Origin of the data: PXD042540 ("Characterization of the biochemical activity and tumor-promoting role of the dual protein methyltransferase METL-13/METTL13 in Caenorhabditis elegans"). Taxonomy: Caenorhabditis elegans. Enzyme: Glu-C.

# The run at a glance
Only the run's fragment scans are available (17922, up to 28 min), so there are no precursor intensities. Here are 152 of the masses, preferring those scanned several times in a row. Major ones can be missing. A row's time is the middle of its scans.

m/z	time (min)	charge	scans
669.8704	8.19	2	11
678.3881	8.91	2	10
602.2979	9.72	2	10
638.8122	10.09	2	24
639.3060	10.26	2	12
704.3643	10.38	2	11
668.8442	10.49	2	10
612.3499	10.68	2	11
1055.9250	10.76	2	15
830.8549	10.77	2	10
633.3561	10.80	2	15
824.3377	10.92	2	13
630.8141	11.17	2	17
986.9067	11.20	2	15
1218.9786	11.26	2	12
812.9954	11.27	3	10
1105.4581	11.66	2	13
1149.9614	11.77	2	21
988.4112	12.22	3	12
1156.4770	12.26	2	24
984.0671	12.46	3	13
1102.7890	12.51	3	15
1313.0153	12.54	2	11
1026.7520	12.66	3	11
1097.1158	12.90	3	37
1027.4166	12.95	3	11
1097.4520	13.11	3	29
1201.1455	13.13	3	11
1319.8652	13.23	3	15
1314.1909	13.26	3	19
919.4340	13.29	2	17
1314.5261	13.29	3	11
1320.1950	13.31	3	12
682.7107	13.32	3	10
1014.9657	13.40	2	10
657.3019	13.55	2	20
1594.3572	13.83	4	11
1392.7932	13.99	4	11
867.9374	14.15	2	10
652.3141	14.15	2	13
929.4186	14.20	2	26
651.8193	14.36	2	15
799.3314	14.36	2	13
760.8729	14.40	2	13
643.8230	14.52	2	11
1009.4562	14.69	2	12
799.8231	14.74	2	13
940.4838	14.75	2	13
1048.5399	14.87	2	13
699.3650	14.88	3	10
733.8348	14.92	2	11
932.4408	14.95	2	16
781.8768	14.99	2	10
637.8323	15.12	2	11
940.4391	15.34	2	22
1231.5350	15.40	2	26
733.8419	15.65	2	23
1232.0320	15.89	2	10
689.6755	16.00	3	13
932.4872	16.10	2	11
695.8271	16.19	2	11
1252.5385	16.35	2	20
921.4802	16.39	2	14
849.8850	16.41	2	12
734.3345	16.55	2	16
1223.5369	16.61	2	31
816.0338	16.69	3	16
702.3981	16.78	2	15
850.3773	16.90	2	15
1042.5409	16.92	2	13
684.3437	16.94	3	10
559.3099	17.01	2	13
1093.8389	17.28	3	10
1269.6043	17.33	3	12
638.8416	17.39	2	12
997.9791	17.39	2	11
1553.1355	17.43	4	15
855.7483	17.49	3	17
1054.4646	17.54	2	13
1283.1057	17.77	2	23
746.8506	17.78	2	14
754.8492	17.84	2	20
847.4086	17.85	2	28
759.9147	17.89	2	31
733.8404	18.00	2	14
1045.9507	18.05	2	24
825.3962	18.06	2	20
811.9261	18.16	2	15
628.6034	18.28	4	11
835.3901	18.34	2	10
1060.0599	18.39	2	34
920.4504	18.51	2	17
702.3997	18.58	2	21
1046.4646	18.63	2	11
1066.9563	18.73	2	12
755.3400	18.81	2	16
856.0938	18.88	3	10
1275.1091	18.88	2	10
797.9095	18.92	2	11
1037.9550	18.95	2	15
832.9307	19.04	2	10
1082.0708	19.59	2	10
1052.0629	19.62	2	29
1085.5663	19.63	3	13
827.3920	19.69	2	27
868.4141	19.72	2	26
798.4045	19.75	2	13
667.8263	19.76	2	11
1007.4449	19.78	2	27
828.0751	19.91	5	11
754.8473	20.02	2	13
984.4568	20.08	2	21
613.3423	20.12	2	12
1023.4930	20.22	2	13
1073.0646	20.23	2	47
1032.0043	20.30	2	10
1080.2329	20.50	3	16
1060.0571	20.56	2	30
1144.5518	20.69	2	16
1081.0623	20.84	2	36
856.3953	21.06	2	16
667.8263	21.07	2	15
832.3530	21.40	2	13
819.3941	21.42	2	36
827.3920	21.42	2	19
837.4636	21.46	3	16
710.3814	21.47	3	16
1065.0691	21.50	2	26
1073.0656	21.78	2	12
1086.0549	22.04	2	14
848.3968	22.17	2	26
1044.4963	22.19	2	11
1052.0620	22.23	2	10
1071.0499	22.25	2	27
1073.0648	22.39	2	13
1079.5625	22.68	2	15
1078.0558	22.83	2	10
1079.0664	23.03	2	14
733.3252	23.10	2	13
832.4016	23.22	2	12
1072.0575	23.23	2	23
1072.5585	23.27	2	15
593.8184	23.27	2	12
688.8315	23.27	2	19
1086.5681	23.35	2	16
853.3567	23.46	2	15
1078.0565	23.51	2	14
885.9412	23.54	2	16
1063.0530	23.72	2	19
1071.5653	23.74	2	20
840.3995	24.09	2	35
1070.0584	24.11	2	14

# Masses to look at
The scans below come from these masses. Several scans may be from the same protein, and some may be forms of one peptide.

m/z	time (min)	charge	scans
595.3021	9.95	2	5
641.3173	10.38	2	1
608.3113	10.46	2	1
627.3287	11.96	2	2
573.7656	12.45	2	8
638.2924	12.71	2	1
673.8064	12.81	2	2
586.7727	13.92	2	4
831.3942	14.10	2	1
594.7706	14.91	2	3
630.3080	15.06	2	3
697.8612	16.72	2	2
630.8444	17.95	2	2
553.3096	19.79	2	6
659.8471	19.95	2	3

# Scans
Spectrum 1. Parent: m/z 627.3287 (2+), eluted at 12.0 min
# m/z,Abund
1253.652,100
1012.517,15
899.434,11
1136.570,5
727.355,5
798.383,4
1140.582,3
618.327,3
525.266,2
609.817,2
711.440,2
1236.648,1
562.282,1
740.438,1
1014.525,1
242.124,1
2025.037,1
Best match: LQITAGRHGDSV
Probability: 99%
Annotation: {"y11-NH3++": 562.282, "parent-H2O++": 618.327, "y7": 727.355, "b7": 740.438, "y8": 798.383, "y9": 899.434, "y10": 1012.517, "b11": 1136.570, "y11": 1140.582, "parent": 1253.652}

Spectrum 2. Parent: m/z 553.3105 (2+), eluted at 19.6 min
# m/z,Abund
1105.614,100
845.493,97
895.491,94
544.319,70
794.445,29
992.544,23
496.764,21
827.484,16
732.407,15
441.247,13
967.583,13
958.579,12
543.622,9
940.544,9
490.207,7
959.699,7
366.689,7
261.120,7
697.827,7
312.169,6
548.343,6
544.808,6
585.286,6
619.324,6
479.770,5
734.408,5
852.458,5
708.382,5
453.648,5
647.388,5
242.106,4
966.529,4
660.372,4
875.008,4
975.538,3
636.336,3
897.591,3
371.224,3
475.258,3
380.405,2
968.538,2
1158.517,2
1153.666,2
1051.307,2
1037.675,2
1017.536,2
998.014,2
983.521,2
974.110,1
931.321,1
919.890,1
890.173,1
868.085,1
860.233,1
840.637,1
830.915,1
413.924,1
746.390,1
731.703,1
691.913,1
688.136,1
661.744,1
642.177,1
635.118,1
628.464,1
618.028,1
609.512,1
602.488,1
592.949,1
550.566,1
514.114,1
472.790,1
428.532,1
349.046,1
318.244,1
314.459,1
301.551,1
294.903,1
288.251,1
Best match: [Delta:H(2)C(2)]-IATYRTLLE
Probability: 85%
Other contenders: something else (confidence 15%)
Annotation: {"b4": 475.258, "parent-H2O++": 544.319, "parent-NH3++": 544.808, "b6": 732.407, "y6": 794.445, "b7-H2O": 827.484, "b7": 845.493, "y7": 895.491, "b8": 958.579, "y8": 966.529}

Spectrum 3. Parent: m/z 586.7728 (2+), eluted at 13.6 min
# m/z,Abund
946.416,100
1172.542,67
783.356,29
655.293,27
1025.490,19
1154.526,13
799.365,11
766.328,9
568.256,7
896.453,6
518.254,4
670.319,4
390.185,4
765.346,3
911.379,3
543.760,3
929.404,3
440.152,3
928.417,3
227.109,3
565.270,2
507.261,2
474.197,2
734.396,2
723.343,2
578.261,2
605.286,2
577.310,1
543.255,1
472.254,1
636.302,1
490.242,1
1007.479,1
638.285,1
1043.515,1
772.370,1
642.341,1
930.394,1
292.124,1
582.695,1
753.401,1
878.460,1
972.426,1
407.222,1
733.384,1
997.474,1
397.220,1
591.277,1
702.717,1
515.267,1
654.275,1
Best match: [Delta:H(2)C(2)]-SLYQSKYEE
Probability: 70%
Other contenders: something else (confidence 30%)
Annotation: {"b4": 518.254, "y4": 568.256, "parent-NH3++": 578.261, "b5": 605.286, "y5": 655.293, "b6": 733.384, "y6-H2O": 765.346, "y6-NH3": 766.328, "y6": 783.356, "b7": 896.453, "y7-H2O": 928.417, "y7-NH3": 929.404, "y7": 946.416, "b8-H2O": 1007.479, "b8": 1025.490, "parent": 1172.542}

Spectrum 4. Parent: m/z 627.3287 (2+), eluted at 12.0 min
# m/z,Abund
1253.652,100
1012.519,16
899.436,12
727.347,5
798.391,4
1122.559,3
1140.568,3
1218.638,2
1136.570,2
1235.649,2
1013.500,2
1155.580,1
Same precursor as scan 1 and at about the same time. The peaks in common include scan 1's b11, y7, y8, y9, y10 and y11.
Best match: LQITAGRHGDSV
Probability: 99%
Annotation: {"y7": 727.347, "y8": 798.391, "y9": 899.436, "y10": 1012.519, "y11-H2O": 1122.559, "b11": 1136.570, "y11": 1140.568, "parent": 1253.652}

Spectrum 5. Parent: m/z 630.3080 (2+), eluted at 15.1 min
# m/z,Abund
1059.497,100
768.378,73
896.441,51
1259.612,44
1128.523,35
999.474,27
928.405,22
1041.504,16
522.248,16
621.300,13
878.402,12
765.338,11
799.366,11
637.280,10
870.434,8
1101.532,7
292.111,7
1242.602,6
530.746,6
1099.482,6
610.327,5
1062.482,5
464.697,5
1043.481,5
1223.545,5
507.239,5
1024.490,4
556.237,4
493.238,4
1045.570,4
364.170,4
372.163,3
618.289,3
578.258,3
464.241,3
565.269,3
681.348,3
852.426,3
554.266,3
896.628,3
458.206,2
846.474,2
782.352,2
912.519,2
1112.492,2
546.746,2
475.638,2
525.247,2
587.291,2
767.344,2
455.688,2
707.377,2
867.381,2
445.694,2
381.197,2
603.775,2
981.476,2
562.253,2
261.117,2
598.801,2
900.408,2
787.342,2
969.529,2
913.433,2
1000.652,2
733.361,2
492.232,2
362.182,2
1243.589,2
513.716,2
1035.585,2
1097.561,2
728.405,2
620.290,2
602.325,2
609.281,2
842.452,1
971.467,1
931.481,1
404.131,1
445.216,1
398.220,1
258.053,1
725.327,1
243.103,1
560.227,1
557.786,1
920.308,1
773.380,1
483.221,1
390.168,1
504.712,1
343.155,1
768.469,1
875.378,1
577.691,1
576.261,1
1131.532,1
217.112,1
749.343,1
Best match: SLYQSKYEEL
Probability: 99%
Annotation: {"b5-NH3": 562.253, "parent-H2O++": 621.300, "y5": 681.348, "b6": 707.377, "y6": 768.378, "b7-H2O": 852.426, "b7": 870.434, "y7": 896.441, "b8-H2O": 981.476, "b8": 999.474, "y8-H2O": 1041.504, "y8": 1059.497, "b9": 1128.523, "parent": 1259.612}

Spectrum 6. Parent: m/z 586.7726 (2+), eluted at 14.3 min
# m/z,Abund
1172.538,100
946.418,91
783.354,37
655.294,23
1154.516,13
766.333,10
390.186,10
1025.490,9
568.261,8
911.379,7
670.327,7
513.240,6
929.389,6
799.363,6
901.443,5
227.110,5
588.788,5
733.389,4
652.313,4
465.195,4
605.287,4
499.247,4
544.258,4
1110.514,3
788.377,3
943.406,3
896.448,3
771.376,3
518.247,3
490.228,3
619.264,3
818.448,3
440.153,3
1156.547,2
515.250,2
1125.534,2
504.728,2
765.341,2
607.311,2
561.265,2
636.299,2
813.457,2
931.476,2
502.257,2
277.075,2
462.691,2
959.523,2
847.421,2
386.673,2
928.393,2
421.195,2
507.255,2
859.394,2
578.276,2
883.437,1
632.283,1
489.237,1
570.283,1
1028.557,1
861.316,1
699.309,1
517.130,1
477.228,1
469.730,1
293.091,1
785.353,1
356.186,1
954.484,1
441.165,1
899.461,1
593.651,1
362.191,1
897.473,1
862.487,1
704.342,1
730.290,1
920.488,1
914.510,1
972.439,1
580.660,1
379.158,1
Best match: [Delta:H(2)C(2)]-SLYQSKYEE
Probability: 75%
Other contenders: something else (confidence 25%)
Annotation: {"y7-NH3++": 465.195, "int YQSK": 507.255, "y4": 568.261, "b5": 605.287, "y5": 655.294, "b6": 733.389, "y6-H2O": 765.341, "y6-NH3": 766.333, "y6": 783.354, "b7": 896.448, "y7-H2O": 928.393, "y7-NH3": 929.389, "y7": 946.418, "b8": 1025.490}

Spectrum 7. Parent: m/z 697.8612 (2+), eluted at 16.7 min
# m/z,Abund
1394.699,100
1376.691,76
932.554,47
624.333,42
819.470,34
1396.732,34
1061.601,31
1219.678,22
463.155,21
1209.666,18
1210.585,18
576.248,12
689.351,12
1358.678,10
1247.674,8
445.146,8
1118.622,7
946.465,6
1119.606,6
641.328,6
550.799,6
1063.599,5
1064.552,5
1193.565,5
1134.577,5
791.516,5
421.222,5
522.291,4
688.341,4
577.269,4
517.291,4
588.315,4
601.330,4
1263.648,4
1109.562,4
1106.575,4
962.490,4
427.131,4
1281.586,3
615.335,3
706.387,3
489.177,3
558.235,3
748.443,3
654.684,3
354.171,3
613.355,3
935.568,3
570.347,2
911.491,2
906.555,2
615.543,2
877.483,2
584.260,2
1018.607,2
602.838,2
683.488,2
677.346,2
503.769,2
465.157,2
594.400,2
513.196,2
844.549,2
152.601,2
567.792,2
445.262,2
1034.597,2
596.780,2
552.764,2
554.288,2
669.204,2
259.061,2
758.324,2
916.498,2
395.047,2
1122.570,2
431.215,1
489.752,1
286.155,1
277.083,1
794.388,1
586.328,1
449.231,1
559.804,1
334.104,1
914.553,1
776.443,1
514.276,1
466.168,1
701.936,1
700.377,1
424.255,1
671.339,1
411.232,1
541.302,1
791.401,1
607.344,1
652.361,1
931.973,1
Best match: IATYRTLLEGEE
Probability: 99%
Annotation: {"b4": 449.231, "b9-H2O++": 522.291, "b10-H2O++": 550.799, "y5-H2O": 558.235, "b10++": 559.804, "y5": 576.248, "b5-NH3": 588.315, "b11-H2O++": 615.335, "b11++": 624.333, "y11++": 641.328, "parent-NH3++": 689.351, "b6": 706.387, "b7": 819.470, "b8-H2O": 914.553, "b8": 932.554, "b9": 1061.601, "y9": 1109.562, "b10": 1118.622, "y10-NH3": 1193.565, "y10": 1210.585, "b11": 1247.674}

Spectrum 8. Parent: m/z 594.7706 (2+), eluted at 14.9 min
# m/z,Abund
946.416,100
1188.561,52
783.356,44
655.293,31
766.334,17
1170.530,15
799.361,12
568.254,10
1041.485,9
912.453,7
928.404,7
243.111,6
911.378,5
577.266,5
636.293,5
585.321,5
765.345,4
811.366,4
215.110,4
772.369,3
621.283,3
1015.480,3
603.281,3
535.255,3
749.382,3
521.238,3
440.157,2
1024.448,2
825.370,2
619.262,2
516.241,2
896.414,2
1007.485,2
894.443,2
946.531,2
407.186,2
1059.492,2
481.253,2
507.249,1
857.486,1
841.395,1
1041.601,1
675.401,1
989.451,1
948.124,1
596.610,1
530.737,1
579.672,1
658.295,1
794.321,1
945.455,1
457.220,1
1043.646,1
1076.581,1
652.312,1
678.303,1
Best match: [Acetyl]-SLYQSKYEE
Probability: 80%
Other contenders: something else (confidence 20%)
Annotation: {"b4-H2O": 516.241, "b8++": 521.238, "y4": 568.254, "b5-H2O": 603.281, "b5": 621.283, "y5": 655.293, "b6": 749.382, "y6-H2O": 765.345, "y6-NH3": 766.334, "y6": 783.356, "b7-H2O": 894.443, "b7": 912.453, "y7-H2O": 928.404, "y7": 946.416, "b8-NH3": 1024.448, "b8": 1041.485, "y8": 1059.492}

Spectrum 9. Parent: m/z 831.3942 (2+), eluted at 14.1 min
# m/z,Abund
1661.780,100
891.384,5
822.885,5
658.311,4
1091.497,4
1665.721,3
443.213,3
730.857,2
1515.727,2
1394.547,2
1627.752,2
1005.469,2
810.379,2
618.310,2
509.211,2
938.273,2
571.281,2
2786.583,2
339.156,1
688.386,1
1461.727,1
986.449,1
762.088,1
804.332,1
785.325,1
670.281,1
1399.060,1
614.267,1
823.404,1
Best match: SNLQQSISDAEQRGE
Probability: 90%
Annotation: {"b5": 571.281, "b6": 658.311, "y13++": 730.857, "parent-NH3++": 822.885, "y8": 891.384, "y9-H2O": 986.449, "y10": 1091.497, "parent": 1661.780}

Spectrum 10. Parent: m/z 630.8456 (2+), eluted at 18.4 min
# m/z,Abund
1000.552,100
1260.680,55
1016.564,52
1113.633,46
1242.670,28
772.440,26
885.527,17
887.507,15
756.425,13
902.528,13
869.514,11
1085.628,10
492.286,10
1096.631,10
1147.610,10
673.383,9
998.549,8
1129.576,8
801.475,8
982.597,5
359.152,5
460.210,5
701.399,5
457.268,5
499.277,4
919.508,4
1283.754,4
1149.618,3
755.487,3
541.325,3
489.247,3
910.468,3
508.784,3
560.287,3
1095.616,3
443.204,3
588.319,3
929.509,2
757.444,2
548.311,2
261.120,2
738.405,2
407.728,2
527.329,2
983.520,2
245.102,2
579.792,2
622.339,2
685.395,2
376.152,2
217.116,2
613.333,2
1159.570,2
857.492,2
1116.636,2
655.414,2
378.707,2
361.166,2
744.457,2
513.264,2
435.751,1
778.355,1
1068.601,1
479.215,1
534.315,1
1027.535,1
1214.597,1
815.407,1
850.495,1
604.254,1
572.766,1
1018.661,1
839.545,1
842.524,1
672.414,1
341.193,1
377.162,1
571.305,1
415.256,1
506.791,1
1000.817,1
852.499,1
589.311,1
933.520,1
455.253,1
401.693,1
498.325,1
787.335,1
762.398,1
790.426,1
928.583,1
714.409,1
Best match: LMNTKLALDLE
Probability: 99%
Annotation: {"b4-NH3": 443.204, "y4": 489.247, "y9++": 508.784, "b10-H2O++": 548.311, "y5": 560.287, "b5": 588.319, "parent-NH3++": 622.339, "y6": 673.383, "b6": 701.399, "b7": 772.440, "y7": 801.475, "b8": 885.527, "y8": 902.528, "b9-NH3": 983.520, "y9-H2O": 998.549, "b9": 1000.552, "y9": 1016.564, "b10-H2O": 1095.616, "b10": 1113.633, "y10-H2O": 1129.576, "y10": 1147.610}

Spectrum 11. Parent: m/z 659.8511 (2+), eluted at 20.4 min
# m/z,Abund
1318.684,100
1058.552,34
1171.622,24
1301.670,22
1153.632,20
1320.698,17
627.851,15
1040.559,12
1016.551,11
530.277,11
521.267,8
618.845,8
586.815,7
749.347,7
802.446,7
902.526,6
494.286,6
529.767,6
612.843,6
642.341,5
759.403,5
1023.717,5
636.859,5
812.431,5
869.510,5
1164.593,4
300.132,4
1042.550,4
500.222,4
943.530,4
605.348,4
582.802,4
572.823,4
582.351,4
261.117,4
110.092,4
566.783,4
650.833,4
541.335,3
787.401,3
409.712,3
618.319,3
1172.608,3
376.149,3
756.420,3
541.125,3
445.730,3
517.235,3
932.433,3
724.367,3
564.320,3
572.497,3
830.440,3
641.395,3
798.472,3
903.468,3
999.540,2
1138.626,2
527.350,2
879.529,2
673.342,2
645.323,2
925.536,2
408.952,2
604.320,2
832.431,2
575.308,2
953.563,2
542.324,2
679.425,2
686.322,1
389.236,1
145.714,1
Relative to scan 10, this peptide measures about 58.01 Da heavier. The peaks in common include that scan's y8 and y9. Moved by the same mass: scan 10's b6 to 759.403, b7 to 830.440, b8 to 943.530, b9 to 1058.552, b10 to 1171.622.
Best match: [Acetyl]-LM[Oxidation]NTKLALDLE
Probability: 90%
Annotation: {"b4-H2O": 500.222, "b9-NH3++": 521.267, "parent-CH4SO++": 627.851, "parent-H2O++": 650.833, "b6": 759.403, "a7": 802.446, "b7-H2O": 812.431, "b7": 830.440, "b8-CH4SO": 879.529, "y8": 902.526, "b8-H2O": 925.536, "b8": 943.530, "y9-NH3": 999.540, "y9": 1016.551, "b9-H2O": 1040.559, "b9": 1058.552, "b10-H2O": 1153.632, "b10": 1171.622, "parent": 1318.684}

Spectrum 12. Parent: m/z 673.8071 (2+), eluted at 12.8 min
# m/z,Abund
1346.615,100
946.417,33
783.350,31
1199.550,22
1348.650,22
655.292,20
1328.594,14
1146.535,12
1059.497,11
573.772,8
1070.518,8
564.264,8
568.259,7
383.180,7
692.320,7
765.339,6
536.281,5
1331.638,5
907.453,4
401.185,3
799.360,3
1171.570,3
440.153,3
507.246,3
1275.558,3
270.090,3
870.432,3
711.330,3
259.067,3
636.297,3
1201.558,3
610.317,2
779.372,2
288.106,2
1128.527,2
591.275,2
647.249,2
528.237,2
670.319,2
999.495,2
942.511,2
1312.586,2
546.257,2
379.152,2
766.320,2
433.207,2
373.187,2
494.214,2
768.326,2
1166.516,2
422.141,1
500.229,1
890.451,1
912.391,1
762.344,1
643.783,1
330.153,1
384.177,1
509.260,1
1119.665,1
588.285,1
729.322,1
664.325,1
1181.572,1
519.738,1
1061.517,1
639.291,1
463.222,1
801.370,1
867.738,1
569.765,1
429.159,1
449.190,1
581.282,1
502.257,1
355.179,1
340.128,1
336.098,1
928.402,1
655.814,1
Best match: AESLYQSKYEE
Probability: 99%
Annotation: {"y6-H2O++": 383.180, "b5-H2O": 546.257, "b5": 564.264, "y4": 568.259, "y9++": 573.772, "b10-H2O++": 591.275, "y5": 655.292, "a6": 664.325, "b6": 692.320, "b7-NH3": 762.344, "y6-H2O": 765.339, "y6-NH3": 766.320, "b7": 779.372, "y6": 783.350, "b8": 907.453, "y7-H2O": 928.402, "y7": 946.417, "y8": 1059.497, "b9": 1070.518, "y9-H2O": 1128.527, "y9": 1146.535, "b10": 1199.550, "y10": 1275.558, "parent": 1346.615}

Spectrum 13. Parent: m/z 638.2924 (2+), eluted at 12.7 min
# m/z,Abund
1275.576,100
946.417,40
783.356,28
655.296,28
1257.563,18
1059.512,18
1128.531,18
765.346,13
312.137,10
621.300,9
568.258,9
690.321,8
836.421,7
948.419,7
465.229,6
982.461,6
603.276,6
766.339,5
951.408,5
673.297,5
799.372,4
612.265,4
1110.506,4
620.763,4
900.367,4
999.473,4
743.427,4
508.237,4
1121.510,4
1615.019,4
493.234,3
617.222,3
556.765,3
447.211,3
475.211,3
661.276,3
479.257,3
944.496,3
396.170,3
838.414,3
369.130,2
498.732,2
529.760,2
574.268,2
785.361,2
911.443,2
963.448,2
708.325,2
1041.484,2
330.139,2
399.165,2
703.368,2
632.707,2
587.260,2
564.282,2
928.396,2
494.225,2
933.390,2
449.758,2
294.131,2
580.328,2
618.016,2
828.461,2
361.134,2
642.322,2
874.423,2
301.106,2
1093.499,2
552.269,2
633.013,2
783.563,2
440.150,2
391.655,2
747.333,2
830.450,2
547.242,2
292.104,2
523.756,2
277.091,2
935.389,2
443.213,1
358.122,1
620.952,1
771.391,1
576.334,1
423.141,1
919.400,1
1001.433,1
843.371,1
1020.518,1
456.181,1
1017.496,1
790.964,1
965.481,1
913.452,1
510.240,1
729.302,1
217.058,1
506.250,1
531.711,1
Against scan 12, the neutral mass is about 71.03 Da lighter. Shared peaks include that scan's y4, y5, y6, y7 and y8. Moved by the same mass: scan 12's b5 to 493.234 (b4 here), b6 to 621.300 (b5 here), b8 to 836.421 (b7 here), b9 to 999.473 (b8 here), b10 to 1128.531 (b9 here).
Best match: ESLYQSKYEE
Probability: 99%
Annotation: {"b4": 493.234, "y4": 568.258, "b5-H2O": 603.276, "b5": 621.300, "y5": 655.296, "b6-H2O": 690.321, "b6": 708.325, "y6-H2O": 765.346, "y6-NH3": 766.339, "y6": 783.356, "b7": 836.421, "y7-H2O": 928.396, "y7": 946.417, "b8-NH3": 982.461, "b8": 999.473, "y8-H2O": 1041.484, "y8": 1059.512, "b9-H2O": 1110.506, "b9": 1128.531, "parent": 1275.576}

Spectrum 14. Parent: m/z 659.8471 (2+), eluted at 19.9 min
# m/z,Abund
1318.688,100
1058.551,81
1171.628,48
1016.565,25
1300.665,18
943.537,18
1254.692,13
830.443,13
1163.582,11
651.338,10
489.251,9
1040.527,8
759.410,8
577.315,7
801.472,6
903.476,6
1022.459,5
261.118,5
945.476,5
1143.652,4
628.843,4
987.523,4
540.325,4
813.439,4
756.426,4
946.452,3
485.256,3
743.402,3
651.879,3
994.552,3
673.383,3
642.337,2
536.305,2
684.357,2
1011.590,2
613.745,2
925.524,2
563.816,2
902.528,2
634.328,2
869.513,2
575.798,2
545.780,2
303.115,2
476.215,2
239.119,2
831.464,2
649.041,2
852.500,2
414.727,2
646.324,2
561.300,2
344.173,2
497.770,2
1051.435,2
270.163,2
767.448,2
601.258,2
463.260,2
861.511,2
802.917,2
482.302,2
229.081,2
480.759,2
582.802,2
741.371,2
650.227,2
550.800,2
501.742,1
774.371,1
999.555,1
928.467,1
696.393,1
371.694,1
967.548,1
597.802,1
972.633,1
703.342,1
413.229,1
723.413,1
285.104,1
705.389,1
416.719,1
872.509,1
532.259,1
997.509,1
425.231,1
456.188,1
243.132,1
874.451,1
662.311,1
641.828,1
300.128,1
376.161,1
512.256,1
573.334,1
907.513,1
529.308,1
Same precursor as scan 11 and at about the same time. Recurring here: that scan's b6, b7, b8, b9, b10, y8 and y9.
Best match: [Acetyl]-LM[Oxidation]NTKLALDLE
Probability: 85%
Other contenders: something else (confidence 15%)
Annotation: {"y2-H2O": 243.132, "b6-NH3++": 371.694, "b8-H2O++": 463.260, "y4": 489.251, "b10-H2O++": 577.315, "b5": 646.324, "parent-NH3++": 651.338, "y6": 673.383, "b6": 759.410, "y7": 801.472, "b7": 830.443, "y8": 902.528, "b8-H2O": 925.524, "b8": 943.537, "b9-CH4SO": 994.552, "y9-NH3": 999.555, "y9": 1016.565, "b9-H2O": 1040.527, "b9": 1058.551, "a10": 1143.652, "y10": 1163.582, "b10": 1171.628, "parent": 1318.688}

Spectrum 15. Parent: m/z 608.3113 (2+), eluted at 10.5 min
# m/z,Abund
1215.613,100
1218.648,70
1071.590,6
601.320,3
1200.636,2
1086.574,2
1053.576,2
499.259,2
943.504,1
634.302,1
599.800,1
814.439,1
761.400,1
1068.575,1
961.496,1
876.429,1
Best match: [Delta:H(2)C(2)]-DIAQKSKAEAE
Probability: 35%
Other contenders: something else (confidence 65%)
Annotation: {"parent-NH3++": 599.800, "y6": 634.302, "y9": 961.496, "b10": 1068.575}

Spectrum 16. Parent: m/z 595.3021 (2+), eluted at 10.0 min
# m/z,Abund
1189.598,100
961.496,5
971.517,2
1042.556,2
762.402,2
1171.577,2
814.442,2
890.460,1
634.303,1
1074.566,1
Best match: DIAQKSKAEAE
Probability: 90%
Annotation: {"y6": 634.303, "y7": 762.402, "y8": 890.460, "y9": 961.496, "b9": 971.517, "b10": 1042.556}

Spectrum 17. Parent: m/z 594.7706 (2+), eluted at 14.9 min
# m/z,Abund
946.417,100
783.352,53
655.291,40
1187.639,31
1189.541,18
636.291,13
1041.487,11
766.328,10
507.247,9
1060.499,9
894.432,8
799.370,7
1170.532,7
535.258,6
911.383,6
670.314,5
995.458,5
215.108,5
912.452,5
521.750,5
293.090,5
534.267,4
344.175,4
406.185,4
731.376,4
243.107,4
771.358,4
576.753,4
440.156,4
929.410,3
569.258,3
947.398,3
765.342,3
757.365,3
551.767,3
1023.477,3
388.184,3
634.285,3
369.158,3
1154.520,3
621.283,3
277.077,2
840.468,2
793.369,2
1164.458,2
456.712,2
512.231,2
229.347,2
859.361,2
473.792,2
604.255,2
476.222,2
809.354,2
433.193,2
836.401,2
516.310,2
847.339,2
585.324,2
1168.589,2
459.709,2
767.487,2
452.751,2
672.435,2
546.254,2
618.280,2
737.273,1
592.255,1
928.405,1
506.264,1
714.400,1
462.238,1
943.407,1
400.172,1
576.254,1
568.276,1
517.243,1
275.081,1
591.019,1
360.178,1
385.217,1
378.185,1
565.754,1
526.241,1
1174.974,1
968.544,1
Relative to scan 13, this peptide measures about 87.04 Da lighter. Shared peaks include that scan's y5, y6 and y7. Moved by the same mass: scan 13's b6 to 621.283 (b5 here), b9 to 1041.487 (b8 here).
Best match: [Acetyl]-SLYQSKYEE
Probability: 75%
Other contenders: something else (confidence 25%)
Annotation: {"b3-H2O": 388.184, "b5-NH3": 604.255, "b5": 621.283, "y5": 655.291, "b6-H2O": 731.376, "y6-H2O": 765.342, "y6-NH3": 766.328, "y6": 783.352, "b7-H2O": 894.432, "b7": 912.452, "y7-H2O": 928.405, "y7": 946.417, "b8-H2O": 1023.477, "b8": 1041.487}

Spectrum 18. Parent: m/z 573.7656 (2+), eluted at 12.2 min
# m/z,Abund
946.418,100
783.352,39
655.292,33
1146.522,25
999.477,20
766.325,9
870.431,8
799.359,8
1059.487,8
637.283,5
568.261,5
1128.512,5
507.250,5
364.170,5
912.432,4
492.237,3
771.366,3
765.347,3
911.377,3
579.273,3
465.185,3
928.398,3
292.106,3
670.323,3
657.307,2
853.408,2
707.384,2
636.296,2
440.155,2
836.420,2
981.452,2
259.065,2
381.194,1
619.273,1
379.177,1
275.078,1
Relative to scan 5, this peptide measures about 113.08 Da lighter. The peaks in common include scan 5's b6, b7 and b8. Moved by the same mass: scan 5's y5 to 568.261 (y4 here), y6 to 655.292 (y5 here), y7 to 783.352 (y6 here), y8 to 946.418 (y7 here).
Best match: SLYQSKYEE
Probability: 99%
Annotation: {"b4": 492.237, "y4": 568.261, "b5": 579.273, "y5-H2O": 637.283, "y5": 655.292, "b6": 707.384, "y6-H2O": 765.347, "y6-NH3": 766.325, "y6": 783.352, "b7-NH3": 853.408, "b7": 870.431, "y7-H2O": 928.398, "y7": 946.418, "b8-H2O": 981.452, "b8": 999.477, "y8": 1059.487, "parent": 1146.522}

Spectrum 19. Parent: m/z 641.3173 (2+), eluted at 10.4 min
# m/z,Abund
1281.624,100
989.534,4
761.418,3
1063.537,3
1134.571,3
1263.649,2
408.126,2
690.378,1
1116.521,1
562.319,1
Best match: YEDIAQKSKAE
Probability: 90%
Annotation: {"y5": 562.319, "y6": 690.378, "y7": 761.418, "y9": 989.534, "b9": 1063.537, "b10": 1134.571, "parent": 1281.624}

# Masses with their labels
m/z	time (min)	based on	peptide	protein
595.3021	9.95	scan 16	DIAQKSKAEAE	KRT1 of Homo sapiens (or a close relative), a contaminant
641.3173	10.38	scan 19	YEDIAQKSKAE	KRT1 of Homo sapiens (or a close relative), a contaminant
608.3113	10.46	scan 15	[Delta:H(2)C(2)]-DIAQKSKAEAE (only a guess)	KRT1 of Homo sapiens (or a close relative), a contaminant, if the peptide is right
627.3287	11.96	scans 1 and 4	LQITAGRHGDSV	KRT1 of Homo sapiens (or a close relative), a contaminant
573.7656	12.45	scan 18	SLYQSKYEE	KRT1 of Homo sapiens (or a close relative), a contaminant
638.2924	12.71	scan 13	ESLYQSKYEE	KRT1 of Homo sapiens (or a close relative), a contaminant
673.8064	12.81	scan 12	AESLYQSKYEE	KRT1 of Homo sapiens (or a close relative), a contaminant
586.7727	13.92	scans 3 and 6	[Delta:H(2)C(2)]-SLYQSKYEE (uncertain)	KRT1 of Homo sapiens (or a close relative), a contaminant, if the peptide is right
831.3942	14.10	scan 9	SNLQQSISDAEQRGE	KRT1 of Homo sapiens (or a close relative), a contaminant
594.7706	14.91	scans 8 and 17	[Acetyl]-SLYQSKYEE (uncertain)	KRT1 of Homo sapiens (or a close relative), a contaminant, if the peptide is right
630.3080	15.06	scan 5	SLYQSKYEEL	KRT1 of Homo sapiens (or a close relative), a contaminant
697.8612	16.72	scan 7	IATYRTLLEGEE	KRT1 of Homo sapiens (or a close relative), a contaminant
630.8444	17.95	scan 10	LMNTKLALDLE	KRT1 of Homo sapiens (or a close relative), a contaminant
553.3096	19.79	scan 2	[Delta:H(2)C(2)]-IATYRTLLE	KRT1 of Homo sapiens (or a close relative), a contaminant
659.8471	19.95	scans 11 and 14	[Acetyl]-LM[Oxidation]NTKLALDLE	KRT1 of Homo sapiens (or a close relative), a contaminant

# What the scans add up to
- Scans 1, 2, 4, 5, 7, 9, 10, 11, 12, 13, 14, 16, 18 and 19: 11 peptides of Keratin, type II cytoskeletal 1 (KRT1, P04264, Homo sapiens), a common contaminant. These scans cover residues 358-391, 420-434 and 468-490 of its 644 residues. Scans 3, 6, 8, 15 and 17 may belong here too.